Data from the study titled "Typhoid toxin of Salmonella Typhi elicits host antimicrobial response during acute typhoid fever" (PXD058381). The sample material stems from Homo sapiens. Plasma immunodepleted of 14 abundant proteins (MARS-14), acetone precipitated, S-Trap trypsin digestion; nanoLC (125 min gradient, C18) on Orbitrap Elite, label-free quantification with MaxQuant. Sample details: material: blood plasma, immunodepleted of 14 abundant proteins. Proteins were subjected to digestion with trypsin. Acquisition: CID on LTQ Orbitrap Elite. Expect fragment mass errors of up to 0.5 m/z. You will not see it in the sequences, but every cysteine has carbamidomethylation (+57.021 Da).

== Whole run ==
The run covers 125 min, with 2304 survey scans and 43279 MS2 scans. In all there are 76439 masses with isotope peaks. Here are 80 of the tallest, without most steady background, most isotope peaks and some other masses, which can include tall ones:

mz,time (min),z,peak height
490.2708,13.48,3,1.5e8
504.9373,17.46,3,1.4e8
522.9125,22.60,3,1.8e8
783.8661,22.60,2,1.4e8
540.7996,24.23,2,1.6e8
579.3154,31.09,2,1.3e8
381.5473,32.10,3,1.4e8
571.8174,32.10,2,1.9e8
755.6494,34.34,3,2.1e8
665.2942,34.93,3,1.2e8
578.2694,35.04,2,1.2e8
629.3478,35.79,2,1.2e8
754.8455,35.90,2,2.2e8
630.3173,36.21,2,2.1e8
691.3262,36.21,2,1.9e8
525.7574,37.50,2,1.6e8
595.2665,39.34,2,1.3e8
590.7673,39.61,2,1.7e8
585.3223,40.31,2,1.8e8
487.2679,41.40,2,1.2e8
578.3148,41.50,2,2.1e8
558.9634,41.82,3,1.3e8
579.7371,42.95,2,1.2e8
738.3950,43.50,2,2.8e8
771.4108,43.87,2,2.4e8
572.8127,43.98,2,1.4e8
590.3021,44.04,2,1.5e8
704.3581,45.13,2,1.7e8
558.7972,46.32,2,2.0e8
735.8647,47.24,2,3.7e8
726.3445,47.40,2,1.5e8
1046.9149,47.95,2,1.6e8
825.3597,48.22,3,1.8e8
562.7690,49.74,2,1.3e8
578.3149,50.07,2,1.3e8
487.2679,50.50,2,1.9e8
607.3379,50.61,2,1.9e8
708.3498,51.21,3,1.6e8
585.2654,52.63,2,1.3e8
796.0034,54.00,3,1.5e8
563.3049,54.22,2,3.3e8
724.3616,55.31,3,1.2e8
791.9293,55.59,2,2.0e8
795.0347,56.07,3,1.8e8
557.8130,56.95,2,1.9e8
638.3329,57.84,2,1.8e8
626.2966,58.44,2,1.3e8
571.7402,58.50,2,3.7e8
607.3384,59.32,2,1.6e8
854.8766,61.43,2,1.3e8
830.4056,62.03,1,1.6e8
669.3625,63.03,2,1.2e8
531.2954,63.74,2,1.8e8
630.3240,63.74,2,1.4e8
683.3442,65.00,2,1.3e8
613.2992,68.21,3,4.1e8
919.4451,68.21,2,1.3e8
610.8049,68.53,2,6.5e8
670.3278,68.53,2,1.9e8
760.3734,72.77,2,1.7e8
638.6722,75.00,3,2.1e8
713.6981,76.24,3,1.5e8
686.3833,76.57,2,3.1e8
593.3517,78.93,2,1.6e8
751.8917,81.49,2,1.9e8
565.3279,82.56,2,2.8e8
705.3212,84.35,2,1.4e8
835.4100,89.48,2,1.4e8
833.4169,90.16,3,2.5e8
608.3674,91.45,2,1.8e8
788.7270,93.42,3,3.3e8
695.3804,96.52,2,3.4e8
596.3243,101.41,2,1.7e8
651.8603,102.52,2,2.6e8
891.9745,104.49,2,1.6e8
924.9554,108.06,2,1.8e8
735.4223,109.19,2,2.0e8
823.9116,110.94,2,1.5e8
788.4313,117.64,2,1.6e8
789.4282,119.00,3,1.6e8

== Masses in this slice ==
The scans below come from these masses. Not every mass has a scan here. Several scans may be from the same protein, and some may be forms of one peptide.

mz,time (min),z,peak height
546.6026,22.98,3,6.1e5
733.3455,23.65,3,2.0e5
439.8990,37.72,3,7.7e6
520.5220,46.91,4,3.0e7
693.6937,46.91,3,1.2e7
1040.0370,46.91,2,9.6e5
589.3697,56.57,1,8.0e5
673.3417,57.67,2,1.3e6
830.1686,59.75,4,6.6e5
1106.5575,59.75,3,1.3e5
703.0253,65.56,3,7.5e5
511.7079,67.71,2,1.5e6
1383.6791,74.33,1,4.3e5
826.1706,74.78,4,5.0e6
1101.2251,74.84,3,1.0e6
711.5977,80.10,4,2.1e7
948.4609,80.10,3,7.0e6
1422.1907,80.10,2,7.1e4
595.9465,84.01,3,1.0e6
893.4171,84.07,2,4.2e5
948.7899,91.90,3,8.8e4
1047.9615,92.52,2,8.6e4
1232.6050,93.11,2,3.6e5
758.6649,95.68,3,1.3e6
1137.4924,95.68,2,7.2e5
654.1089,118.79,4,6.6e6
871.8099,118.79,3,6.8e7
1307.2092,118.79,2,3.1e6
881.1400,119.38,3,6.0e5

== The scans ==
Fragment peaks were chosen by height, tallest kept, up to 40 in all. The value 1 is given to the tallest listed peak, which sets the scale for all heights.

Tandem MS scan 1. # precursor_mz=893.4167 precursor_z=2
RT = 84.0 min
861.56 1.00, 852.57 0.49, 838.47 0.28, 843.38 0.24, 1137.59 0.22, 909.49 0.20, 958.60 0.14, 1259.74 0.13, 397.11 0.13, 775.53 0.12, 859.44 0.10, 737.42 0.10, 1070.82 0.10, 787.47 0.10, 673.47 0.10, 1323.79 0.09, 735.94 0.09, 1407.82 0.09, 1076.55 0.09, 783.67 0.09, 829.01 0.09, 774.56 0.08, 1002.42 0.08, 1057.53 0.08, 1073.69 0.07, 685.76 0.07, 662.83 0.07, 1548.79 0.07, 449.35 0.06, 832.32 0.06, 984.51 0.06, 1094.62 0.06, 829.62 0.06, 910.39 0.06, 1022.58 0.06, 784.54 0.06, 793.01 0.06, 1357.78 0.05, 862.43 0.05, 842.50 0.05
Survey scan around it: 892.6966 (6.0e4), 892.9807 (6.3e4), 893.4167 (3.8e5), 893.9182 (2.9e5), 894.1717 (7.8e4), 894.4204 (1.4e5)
Assigned peaks:
y6	737.42
y7	838.47
y8	909.49
y9	1022.58
y10	1137.59
y11	1323.79
y12 2+	735.94
y13 2+	829.01
b6-H2O	859.44
y8 isotope	910.39
Peptide candidates: {"EWFWDLATGTM[Oxidation]KER": 0.99}

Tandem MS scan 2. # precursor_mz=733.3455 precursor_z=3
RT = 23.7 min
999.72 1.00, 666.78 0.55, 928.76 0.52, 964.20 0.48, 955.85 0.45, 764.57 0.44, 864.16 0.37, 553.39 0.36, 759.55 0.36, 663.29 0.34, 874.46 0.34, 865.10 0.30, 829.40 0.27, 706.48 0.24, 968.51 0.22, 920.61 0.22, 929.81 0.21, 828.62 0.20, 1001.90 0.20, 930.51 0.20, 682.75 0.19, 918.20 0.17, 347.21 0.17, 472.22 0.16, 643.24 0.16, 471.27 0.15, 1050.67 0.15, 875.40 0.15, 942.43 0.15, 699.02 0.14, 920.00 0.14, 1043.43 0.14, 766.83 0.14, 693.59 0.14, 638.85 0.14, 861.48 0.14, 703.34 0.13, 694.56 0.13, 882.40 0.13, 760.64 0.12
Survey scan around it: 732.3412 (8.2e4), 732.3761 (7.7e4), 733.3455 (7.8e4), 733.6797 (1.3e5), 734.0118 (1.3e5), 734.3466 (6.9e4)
Assigned peaks:
y3	347.21
y8	759.55
y9	874.46
y12 2+	638.85
y14 2+	764.57
y15 2+	828.62
y16 2+	864.16
y17 2+	928.76
y18 2+	964.20
y19 2+	999.72
y19 3+	666.78
y20 2+	1043.43
b5	472.22
y18 3+ or a7	643.24
y8 isotope	760.64
y9 isotope	875.40
Peptide candidates: {"LSAAEAQNHCNQN[Deamidated]GGNLATVK": 0.50, "LSAAEAQNHCNQNGGN[Deamidated]LATVK": 0.35, "LSAAEAQNHCN[Deamidated]QNGGNLATVK": 0.05}
Too few site-determining ions to place the modification firmly.

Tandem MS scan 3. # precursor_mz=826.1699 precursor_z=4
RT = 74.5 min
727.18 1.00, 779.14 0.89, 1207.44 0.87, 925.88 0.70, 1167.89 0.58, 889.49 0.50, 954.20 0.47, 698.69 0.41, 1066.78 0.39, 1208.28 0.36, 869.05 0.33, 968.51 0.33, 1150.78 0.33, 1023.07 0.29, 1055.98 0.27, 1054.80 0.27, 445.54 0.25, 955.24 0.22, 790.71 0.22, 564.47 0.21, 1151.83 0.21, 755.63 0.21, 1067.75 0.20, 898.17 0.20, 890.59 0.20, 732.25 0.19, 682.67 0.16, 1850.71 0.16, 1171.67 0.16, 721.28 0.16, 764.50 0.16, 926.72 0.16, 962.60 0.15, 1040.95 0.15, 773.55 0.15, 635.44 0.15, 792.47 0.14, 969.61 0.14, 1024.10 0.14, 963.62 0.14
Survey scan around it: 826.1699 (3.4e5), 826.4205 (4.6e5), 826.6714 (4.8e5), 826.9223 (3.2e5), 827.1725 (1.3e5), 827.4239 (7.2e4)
Assigned peaks:
y7	721.28
y8	792.47
y9	889.49
y9 2+	445.54
y15 2+	727.18
y21 2+	1054.80
y23 2+	1167.89
y23 3+	779.14
b9	968.51
b14 2+	755.63
b16 2+	869.05
b17 2+	925.88
b18 2+	954.20
b20 2+	1066.78
b22 2+	1150.78
b23 2+	1207.44
b13 2+ or y14 2+	698.69
y9 isotope	890.59
b9 isotope	969.61
Peptide candidates: {"VHVSEEGTEPEAMLQVLGPKPALPAGTEDTAK": 0.90}

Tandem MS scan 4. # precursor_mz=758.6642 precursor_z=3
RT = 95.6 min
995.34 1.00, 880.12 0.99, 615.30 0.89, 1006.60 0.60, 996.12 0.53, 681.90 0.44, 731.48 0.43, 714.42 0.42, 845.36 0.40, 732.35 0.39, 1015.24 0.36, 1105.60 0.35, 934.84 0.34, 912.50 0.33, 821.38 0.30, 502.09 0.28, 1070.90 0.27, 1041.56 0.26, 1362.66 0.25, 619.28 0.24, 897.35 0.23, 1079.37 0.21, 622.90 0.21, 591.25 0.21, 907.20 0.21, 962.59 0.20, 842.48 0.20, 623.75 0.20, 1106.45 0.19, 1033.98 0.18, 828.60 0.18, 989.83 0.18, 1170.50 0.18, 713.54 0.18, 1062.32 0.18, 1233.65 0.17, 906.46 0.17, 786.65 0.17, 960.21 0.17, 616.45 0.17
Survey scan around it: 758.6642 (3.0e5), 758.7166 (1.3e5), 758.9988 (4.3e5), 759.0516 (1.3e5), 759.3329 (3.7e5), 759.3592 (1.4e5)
Assigned peaks:
y5	591.25
y8	912.50
y9	1041.56
b5	502.09
b6	615.30
b8	845.36
b10	1105.60
b11	1233.65
b12	1362.66
b12 2+	681.90
b15 2+	842.48
b16 2+	906.46
b17 2+	934.84
b18 2+	1015.24
b19 2+	1079.37
b16-H2O 2+	897.35
b6 isotope	616.45
b10 isotope	1106.45
Peptide candidates: {"AACAQLN[Deamidated]DFLQEYGTQGCQV": 0.85, "other": 0.15}

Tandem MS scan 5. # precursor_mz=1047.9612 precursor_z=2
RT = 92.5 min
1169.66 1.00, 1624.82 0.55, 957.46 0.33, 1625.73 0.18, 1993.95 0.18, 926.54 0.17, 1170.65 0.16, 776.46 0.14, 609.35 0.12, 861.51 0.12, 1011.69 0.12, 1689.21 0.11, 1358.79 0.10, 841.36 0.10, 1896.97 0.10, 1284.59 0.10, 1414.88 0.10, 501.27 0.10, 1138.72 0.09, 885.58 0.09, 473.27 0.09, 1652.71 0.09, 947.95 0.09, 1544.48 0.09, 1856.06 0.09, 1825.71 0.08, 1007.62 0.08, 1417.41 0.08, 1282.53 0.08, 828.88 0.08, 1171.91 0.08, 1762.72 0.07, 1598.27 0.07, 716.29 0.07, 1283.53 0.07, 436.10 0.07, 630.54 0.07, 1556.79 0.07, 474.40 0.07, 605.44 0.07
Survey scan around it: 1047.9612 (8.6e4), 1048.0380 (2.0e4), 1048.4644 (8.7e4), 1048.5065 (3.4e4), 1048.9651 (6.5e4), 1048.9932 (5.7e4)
Assigned peaks:
y8	957.46
y10	1169.66
y14	1624.82
b9	926.54
b11	1138.72
y15-H2O 2+	861.51
y10 isotope	1170.65
y14 isotope	1625.73
Peptide candidates: {"PGNSDPNMIPDGDFNSYVR": 0.60, "other": 0.40}

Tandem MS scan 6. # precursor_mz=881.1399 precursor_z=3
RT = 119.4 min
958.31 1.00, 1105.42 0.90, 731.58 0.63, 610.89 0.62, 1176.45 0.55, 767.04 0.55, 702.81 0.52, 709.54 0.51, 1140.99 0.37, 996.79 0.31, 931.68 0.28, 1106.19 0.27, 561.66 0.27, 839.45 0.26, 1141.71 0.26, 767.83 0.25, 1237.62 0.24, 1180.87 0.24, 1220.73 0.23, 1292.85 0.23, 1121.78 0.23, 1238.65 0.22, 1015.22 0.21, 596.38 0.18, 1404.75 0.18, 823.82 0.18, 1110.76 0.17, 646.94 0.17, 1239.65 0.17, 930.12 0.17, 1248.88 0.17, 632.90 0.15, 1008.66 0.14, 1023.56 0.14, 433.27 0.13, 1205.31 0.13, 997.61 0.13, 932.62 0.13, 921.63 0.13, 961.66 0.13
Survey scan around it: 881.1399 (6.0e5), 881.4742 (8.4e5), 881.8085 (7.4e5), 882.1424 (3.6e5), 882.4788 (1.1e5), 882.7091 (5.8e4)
Assigned peaks:
y5	433.27
y6	596.38
y7	709.54
y10	996.79
y12	1180.87
y13	1237.62
b9	1008.66
b10	1121.78
b10 2+	561.66
b11	1220.73
b11 2+	610.89
b14 2+	731.58
b15 2+	767.04
b16 2+	823.82
b18 2+	931.68
b20 2+	1023.56
b21 2+	1105.42
b22 2+	1140.99
b23 2+	1176.45
b19-H2O 2+	958.31
b13 or y15-NH3	1404.75
y10 isotope	997.61
y13 isotope	1238.65
Peptide candidates: {"[Formyl]-LHLETDSLALVALGALDTALYAAGSK": 0.70, "LHLETDS[Formyl]LALVALGALDTALYAAGSK": 0.10, "LHLET[Formyl]DSLALVALGALDTALYAAGSK": 0.05}
Too few site-determining ions to place the modification firmly.

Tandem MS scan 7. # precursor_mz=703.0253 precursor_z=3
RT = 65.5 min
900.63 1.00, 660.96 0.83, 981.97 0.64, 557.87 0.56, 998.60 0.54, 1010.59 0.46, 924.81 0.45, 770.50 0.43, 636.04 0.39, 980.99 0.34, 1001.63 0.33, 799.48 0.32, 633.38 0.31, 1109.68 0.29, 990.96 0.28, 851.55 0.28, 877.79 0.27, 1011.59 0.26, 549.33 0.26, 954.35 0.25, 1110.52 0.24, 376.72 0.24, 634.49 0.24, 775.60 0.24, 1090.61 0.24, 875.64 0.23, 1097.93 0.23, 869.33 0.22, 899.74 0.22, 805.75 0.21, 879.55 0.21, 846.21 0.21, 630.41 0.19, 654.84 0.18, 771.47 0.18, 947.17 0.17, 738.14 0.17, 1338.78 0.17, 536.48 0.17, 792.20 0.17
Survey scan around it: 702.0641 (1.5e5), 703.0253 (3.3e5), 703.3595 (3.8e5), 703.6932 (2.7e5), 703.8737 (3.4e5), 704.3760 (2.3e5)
Assigned peaks:
y4	536.48
y5	633.38
y6	770.50
y7	899.74
y8	998.60
y9 2+	549.33
y15 2+	877.79
y17 2+	990.96
b8	879.55
b9	1010.59
b10	1109.68
b13 2+	738.14
b16 2+	924.81
b17 2+	980.99
y6 isotope	771.47
b9 isotope	1011.59
b10 isotope	1110.52
Peptide candidates: {"[Formyl]-VPEARPNSMVVEHPEFLK": 0.85, "other": 0.15}

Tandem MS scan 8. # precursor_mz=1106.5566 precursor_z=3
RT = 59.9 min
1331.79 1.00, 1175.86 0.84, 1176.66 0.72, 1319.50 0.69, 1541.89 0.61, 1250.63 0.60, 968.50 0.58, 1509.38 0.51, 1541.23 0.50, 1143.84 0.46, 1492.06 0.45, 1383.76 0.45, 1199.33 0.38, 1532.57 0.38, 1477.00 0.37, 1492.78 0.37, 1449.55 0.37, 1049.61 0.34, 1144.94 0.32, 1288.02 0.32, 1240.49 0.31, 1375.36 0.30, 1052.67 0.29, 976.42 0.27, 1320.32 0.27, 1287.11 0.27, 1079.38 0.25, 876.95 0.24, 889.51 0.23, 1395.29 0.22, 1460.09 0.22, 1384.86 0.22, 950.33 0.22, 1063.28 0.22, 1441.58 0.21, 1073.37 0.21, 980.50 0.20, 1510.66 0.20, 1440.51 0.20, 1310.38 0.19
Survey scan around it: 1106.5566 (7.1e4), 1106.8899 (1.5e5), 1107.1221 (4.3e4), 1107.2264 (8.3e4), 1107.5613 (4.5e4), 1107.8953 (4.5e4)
Compared with scan 3, the neutral mass is about 16.00 Da heavier. The peaks in common include scan 3's b9 and y9. Shifted by that mass, divided by the ion's charge: scan 3's b16 2+ to 876.95, y23 2+ to 1175.86.
Assigned peaks:
y9	889.51
y11	1073.37
y23 2+	1175.86
y24 2+	1240.49
y26 2+	1319.50
y27 2+	1383.76
y29 2+	1492.06
y30 2+	1541.23
b9	968.50
b16 2+	876.95
y26-H2O 2+	1310.38
b9-H2O	950.33
Peptide candidates: {"VHVSEEGTEPEAM[Oxidation]LQVLGPKPALPAGTEDTAK": 0.90}

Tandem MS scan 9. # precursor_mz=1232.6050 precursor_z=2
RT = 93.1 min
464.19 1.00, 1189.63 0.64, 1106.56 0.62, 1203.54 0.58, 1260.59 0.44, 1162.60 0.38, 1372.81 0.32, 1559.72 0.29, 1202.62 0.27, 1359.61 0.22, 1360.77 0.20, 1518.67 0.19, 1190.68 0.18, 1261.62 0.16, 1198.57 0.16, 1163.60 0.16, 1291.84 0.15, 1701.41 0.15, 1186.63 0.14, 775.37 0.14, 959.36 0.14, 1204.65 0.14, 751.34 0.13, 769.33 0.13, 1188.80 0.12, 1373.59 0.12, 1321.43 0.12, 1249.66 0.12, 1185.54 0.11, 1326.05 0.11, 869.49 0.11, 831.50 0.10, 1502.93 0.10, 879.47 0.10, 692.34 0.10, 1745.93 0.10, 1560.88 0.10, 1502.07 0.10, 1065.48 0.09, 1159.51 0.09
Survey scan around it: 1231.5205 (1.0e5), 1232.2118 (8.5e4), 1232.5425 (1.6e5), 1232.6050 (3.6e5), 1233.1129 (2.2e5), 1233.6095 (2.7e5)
Assigned peaks:
y8	831.50
y11	1189.63
y12	1260.59
y13	1359.61
y15	1559.72
y17	1745.93
b13-H2O	1186.63
b15-H2O	1372.81
y11 isotope	1190.68
y12 isotope	1261.62
y13 isotope	1360.77
y15 isotope	1560.88
Peptide candidates: {"VSN[Deamidated]GAGTMSVSLVADENPFAQGALK": 0.80, "other": 0.20}

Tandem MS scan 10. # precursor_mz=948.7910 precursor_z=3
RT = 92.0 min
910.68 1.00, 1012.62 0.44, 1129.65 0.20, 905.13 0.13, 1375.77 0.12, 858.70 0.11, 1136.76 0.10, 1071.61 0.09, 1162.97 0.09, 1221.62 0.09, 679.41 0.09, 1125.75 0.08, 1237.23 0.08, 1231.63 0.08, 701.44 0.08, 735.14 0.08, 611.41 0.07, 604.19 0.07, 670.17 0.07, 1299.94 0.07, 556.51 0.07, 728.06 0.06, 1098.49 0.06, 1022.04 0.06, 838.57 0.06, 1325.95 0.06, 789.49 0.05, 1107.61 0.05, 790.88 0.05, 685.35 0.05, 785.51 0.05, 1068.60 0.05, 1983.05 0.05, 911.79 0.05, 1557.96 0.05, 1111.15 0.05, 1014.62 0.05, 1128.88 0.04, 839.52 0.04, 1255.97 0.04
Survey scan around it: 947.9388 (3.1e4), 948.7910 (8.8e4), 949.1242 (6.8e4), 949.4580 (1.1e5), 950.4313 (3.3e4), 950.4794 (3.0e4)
Assigned peaks:
y6	701.44
y7	838.57
y9	1012.62
y10	1125.75
y12	1375.77
y16 2+	858.70
y17 3+	611.41
y21 2+	1136.76
y24 3+	910.68
b6	785.51
b8	1014.62
b9	1129.65
b22 2+	1221.62
y10-H2O	1107.61
Peptide candidates: {"N[Deamidated]WRDPDQTDGLGLSYLSSHIANVER": 0.85, "NWRDPDQ[Deamidated]TDGLGLSYLSSHIANVER": 0.05}
Too few site-determining ions to place the modification firmly.

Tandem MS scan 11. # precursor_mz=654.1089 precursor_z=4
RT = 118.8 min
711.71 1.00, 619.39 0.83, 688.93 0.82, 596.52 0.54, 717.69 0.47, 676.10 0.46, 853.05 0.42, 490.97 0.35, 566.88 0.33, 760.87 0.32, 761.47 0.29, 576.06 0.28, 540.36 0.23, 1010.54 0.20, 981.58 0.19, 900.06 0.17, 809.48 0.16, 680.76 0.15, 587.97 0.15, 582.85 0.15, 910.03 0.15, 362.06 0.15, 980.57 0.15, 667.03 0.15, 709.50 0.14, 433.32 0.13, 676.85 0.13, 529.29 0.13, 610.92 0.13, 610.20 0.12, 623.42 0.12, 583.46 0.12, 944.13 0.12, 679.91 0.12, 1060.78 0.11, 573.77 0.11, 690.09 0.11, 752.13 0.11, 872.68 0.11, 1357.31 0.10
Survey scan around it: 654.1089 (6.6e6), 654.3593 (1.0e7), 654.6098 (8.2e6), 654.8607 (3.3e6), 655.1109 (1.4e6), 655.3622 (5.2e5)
Assigned peaks:
y4	362.06
y5	433.32
y6	596.52
y13 2+	619.39
y14 2+	676.10
y15 2+	711.71
y16 2+	760.87
y18 2+	853.05
y21 2+	1010.54
b9	980.57
b9 2+	490.97
b13 2+	688.93
b14 2+	717.69
b16 2+	809.48
y14-H2O 2+	667.03
y16-H2O 2+	752.13
b13-H2O 2+	679.91
y7 or b6	709.50
b19-H2O 2+ or y20-H2O 2+	944.13
Peptide candidates: {"LHLETDSLALVALGALDTALYAAGSK": 0.99}

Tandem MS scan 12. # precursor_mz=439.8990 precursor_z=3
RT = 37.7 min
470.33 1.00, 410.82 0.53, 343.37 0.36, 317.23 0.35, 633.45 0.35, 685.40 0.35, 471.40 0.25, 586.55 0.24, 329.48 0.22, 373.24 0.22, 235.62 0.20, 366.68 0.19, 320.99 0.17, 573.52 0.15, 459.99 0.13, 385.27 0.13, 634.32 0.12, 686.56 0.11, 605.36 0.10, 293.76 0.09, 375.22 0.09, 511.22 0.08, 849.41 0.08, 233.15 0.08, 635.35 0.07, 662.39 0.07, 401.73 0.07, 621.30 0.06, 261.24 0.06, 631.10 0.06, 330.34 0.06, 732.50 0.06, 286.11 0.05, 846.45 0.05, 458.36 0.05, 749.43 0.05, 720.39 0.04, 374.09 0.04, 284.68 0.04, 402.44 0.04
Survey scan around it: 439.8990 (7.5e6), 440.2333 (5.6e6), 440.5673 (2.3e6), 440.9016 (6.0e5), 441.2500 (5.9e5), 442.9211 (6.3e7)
Assigned peaks:
y3	373.24
y4	470.33
y4 2+	235.62
y5	633.45
y5 2+	317.23
y6	732.50
y6 2+	366.68
y7 2+	459.99
y9 2+	573.52
y10 2+	631.10
b5 2+	293.76
b6	685.40
b6 2+	343.37
b10 2+	586.55
b5-H2O 2+	284.68
y3 isotope	374.09
y4 isotope	471.40
y5 isotope	634.32
b6 isotope	686.56
Peptide candidates: {"GDKVWVYPPEK": 0.99}

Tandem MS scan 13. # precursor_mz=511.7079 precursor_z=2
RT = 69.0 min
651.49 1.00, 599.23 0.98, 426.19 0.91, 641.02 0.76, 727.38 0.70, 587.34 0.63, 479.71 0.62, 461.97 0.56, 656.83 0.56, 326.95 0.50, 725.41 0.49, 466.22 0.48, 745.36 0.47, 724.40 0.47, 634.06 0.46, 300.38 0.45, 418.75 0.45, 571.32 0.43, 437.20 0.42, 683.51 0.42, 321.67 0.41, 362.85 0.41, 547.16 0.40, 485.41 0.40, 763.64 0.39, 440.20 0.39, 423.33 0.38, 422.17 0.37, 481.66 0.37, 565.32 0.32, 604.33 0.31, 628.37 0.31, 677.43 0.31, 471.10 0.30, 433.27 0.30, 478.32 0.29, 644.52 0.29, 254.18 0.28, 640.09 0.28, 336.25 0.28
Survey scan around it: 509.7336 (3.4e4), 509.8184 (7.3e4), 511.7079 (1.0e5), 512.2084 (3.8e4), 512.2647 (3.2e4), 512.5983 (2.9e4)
Assigned peaks: -
Peptide candidates: no reliable match

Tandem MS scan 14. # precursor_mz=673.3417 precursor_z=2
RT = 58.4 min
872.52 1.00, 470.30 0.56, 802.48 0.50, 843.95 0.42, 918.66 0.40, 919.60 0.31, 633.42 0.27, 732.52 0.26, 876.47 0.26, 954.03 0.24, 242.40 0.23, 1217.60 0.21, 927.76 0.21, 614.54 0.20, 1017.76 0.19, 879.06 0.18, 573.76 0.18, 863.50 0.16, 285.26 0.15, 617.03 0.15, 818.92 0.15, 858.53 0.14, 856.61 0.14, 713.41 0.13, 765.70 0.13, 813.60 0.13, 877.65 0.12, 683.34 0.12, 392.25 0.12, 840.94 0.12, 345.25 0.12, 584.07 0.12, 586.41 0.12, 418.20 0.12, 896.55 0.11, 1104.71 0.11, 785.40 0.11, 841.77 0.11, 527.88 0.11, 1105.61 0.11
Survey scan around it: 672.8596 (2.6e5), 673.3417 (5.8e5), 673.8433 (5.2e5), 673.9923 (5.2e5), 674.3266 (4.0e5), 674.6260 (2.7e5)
Compared with scan 12, the neutral mass is about 27.99 Da heavier. The peaks in common include that scan's y4, y5, y6 and y9 2+. Moved by the same mass: that scan's b6 to 713.41.
Assigned peaks:
y4	470.30
y5	633.42
y6	732.52
y7	918.66
y8	1017.76
y9 2+	573.76
b5	614.54
b6	713.41
b7	876.47
b7-H2O	858.53
a5	586.41
b7 isotope	877.65
Peptide candidates: {"[Formyl]-GDKVWVYPPEK": 0.75, "other": 0.25}

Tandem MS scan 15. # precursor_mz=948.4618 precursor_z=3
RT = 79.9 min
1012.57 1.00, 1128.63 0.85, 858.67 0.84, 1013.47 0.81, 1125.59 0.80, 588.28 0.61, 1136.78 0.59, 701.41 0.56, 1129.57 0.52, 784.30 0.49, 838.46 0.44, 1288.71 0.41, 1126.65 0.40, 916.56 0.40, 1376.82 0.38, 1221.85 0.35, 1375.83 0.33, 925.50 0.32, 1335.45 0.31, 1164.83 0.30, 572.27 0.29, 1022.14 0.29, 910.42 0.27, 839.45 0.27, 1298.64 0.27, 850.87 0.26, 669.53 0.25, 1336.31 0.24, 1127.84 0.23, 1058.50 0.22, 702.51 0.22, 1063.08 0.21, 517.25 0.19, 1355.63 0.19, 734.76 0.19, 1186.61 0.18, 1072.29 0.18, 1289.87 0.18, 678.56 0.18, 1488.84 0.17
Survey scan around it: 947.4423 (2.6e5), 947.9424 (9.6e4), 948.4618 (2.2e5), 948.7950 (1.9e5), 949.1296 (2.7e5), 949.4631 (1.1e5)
Compared with scan 10, this peptide measures about 0.99 Da lighter. Recurring here: that scan's y6, y7, y9, y10, y12, y16 2+, y21 2+ and y24 3+.
Assigned peaks:
y4	517.25
y5	588.28
y6	701.41
y7	838.46
y8	925.50
y9	1012.57
y10	1125.59
y11	1288.71
y12	1375.83
y13	1488.84
y16 2+	858.67
y21 2+	1136.78
y24 3+	910.42
b4	572.27
b6	784.30
b11	1298.64
b12	1355.63
b12 2+	678.56
b13 2+	734.76
b19 2+	1072.29
b24 2+	1335.45
b12-H2O 2+	669.53
b15-H2O 2+	850.87
b19-H2O 2+	1063.08
b20 2+ or b9	1128.63
y6 isotope	702.51
y7 isotope	839.45
y10 isotope	1126.65
y11 isotope	1289.87
Peptide candidates: {"NWRDPDQTDGLGLSYLSSHIANVER": 0.99}

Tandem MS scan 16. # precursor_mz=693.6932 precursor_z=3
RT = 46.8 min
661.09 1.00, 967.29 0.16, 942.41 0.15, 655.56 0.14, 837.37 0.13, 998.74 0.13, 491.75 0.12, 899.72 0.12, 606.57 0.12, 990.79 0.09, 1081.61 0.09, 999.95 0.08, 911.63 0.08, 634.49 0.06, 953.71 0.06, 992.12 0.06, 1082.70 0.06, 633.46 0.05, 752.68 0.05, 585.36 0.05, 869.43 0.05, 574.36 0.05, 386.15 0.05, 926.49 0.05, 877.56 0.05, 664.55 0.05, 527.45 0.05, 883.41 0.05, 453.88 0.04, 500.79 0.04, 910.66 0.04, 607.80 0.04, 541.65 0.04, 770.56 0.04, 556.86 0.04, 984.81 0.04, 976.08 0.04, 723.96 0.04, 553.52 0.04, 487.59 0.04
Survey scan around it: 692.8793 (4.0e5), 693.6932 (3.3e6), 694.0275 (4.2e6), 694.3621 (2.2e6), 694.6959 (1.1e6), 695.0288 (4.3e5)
Against scan 7, this peptide measures about 28.00 Da lighter. The peaks in common include that scan's y6, y7, y8, y15 2+ and y17 2+. Shifted by that mass, divided by the ion's charge: scan 7's b10 to 1081.61, b13 2+ to 723.96, b16 2+ to 910.66, b17 2+ to 967.29.
Assigned peaks:
y6	770.56
y7	899.72
y8	998.74
y15 2+	877.56
y16 2+	942.41
y17 2+	990.79
y17 3+	661.09
b5	553.52
b9 2+	491.75
b10	1081.61
b12 2+	655.56
b13 2+	723.96
b15 2+	837.37
b16 2+	910.66
b17 2+	967.29
b10 isotope	1082.70
Peptide candidates: {"VPEARPNSMVVEHPEFLK": 0.99}

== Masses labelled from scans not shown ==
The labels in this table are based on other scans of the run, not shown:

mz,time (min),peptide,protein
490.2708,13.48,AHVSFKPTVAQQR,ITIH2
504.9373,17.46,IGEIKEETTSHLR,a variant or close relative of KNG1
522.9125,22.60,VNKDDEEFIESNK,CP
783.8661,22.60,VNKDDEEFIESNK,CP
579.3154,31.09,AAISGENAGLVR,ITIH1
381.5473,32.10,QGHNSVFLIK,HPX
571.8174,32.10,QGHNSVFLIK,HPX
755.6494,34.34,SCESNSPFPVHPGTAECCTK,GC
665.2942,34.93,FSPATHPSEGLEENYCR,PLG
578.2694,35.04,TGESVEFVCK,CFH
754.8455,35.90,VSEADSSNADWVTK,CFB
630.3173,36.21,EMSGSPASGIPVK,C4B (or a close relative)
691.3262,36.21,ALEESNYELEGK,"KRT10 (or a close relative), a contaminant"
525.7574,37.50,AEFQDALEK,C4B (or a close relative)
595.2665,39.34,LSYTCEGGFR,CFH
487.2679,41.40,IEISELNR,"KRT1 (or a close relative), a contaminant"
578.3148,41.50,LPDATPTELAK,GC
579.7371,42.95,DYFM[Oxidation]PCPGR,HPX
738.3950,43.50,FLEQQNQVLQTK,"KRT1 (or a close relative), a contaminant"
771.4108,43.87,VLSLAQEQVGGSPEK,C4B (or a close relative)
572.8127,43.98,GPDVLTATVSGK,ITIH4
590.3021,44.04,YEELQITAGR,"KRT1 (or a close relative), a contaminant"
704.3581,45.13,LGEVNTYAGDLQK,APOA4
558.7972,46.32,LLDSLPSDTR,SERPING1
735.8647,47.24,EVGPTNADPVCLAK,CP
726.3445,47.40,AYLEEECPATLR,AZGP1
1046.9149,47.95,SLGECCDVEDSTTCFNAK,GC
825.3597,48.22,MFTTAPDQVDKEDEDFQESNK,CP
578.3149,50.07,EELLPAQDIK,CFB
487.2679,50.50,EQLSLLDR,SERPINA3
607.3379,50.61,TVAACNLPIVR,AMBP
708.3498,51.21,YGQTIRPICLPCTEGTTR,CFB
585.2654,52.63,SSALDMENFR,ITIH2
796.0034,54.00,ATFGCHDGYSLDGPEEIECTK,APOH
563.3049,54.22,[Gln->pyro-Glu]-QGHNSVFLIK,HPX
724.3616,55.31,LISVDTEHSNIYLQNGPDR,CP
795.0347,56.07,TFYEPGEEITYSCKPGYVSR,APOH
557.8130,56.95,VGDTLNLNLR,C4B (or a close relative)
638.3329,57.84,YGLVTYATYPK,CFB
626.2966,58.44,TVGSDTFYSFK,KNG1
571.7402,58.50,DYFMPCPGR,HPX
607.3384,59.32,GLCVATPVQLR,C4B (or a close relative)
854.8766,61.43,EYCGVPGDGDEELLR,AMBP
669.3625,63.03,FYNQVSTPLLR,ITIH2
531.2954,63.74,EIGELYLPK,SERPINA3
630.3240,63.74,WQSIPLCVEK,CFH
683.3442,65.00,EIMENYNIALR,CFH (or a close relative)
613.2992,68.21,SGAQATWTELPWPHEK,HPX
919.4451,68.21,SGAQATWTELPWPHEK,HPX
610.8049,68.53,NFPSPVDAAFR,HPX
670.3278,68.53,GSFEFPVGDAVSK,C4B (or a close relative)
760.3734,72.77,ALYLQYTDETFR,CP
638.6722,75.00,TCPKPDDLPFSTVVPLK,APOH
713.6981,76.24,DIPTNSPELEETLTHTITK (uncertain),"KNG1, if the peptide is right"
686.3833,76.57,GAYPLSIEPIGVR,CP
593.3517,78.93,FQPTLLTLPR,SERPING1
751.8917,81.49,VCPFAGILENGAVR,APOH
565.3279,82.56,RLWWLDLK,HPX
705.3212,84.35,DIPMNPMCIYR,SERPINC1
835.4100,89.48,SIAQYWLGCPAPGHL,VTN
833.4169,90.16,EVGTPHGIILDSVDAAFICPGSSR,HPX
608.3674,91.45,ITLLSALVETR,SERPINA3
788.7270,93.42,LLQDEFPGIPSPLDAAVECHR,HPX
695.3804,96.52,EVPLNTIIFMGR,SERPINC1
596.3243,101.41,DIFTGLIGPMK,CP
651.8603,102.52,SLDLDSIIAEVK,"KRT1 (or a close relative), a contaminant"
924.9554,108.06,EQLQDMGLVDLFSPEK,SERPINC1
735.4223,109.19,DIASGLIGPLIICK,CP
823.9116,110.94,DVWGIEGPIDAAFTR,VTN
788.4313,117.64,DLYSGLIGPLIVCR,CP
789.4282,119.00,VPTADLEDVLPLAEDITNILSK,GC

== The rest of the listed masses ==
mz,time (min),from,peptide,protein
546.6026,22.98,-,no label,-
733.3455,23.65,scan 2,LSAAEAQNHCNQN[Deamidated]GGNLATVK (site uncertain),CD93
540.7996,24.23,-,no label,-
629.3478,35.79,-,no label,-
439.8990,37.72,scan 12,GDKVWVYPPEK,HPX
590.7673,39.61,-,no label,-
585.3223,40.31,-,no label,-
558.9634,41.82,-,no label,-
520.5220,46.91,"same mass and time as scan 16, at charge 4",VPEARPNSMVVEHPEFLK,GSN
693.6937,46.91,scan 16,VPEARPNSMVVEHPEFLK,GSN
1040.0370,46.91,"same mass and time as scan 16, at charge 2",VPEARPNSMVVEHPEFLK,GSN
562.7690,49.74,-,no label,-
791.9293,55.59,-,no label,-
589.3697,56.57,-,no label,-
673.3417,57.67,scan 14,[Formyl]-GDKVWVYPPEK (uncertain),"HPX, if the peptide is right"
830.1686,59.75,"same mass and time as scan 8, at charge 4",VHVSEEGTEPEAM[Oxidation]LQVLGPKPALPAGTEDTAK,GSN
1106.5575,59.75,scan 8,VHVSEEGTEPEAM[Oxidation]LQVLGPKPALPAGTEDTAK,GSN
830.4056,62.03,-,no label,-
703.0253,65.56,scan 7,[Formyl]-VPEARPNSMVVEHPEFLK,GSN
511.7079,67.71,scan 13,no label,-
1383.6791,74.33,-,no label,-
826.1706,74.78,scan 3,VHVSEEGTEPEAMLQVLGPKPALPAGTEDTAK,GSN
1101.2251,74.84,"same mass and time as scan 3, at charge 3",VHVSEEGTEPEAMLQVLGPKPALPAGTEDTAK,GSN
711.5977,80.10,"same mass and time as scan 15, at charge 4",NWRDPDQTDGLGLSYLSSHIANVER,GSN
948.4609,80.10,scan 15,NWRDPDQTDGLGLSYLSSHIANVER,GSN
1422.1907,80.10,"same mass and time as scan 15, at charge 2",NWRDPDQTDGLGLSYLSSHIANVER,GSN
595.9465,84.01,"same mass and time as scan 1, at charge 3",EWFWDLATGTM[Oxidation]KER,HPX
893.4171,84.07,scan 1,EWFWDLATGTM[Oxidation]KER,HPX
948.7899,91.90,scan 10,N[Deamidated]WRDPDQTDGLGLSYLSSHIANVER (site uncertain),GSN
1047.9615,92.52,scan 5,PGNSDPNMIPDGDFNSYVR (uncertain),"C4B (or a close relative), if the peptide is right"
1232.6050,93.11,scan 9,VSN[Deamidated]GAGTMSVSLVADENPFAQGALK (uncertain),"GSN, if the peptide is right"
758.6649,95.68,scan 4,AACAQLN[Deamidated]DFLQEYGTQGCQV,C4B (or a close relative)
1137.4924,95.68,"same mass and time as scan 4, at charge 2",AACAQLN[Deamidated]DFLQEYGTQGCQV,C4B (or a close relative)
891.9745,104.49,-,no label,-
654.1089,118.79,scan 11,LHLETDSLALVALGALDTALYAAGSK,C4B (or a close relative)
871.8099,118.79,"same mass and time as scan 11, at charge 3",LHLETDSLALVALGALDTALYAAGSK,C4B (or a close relative)
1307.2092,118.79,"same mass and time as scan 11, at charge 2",LHLETDSLALVALGALDTALYAAGSK,C4B (or a close relative)
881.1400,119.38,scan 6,[Formyl]-LHLETDSLALVALGALDTALYAAGSK (site uncertain),C4B (or a close relative)

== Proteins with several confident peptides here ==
- Scans 1 and 12: 2 peptides of Hemopexin (HPX, P02790). These scans cover residues 113-123 and 167-180 of its 462 residues. Scan 14 may belong here too.
- Scans 3, 7, 8, 10, 15 and 16: 3 peptides of Gelsolin (GSN, P06396). These scans cover residues 44-61, 258-289 and 395-419 of its 782 residues. Scan 9 may belong here too.
- Scans 4, 6 and 11: 2 peptides of Complement C4-B (C4B, P0C0L5). These scans cover residues 589-614 and 1725-1744 of its 1744 residues. Each could also come from a close relative. Scan 5 may belong here too.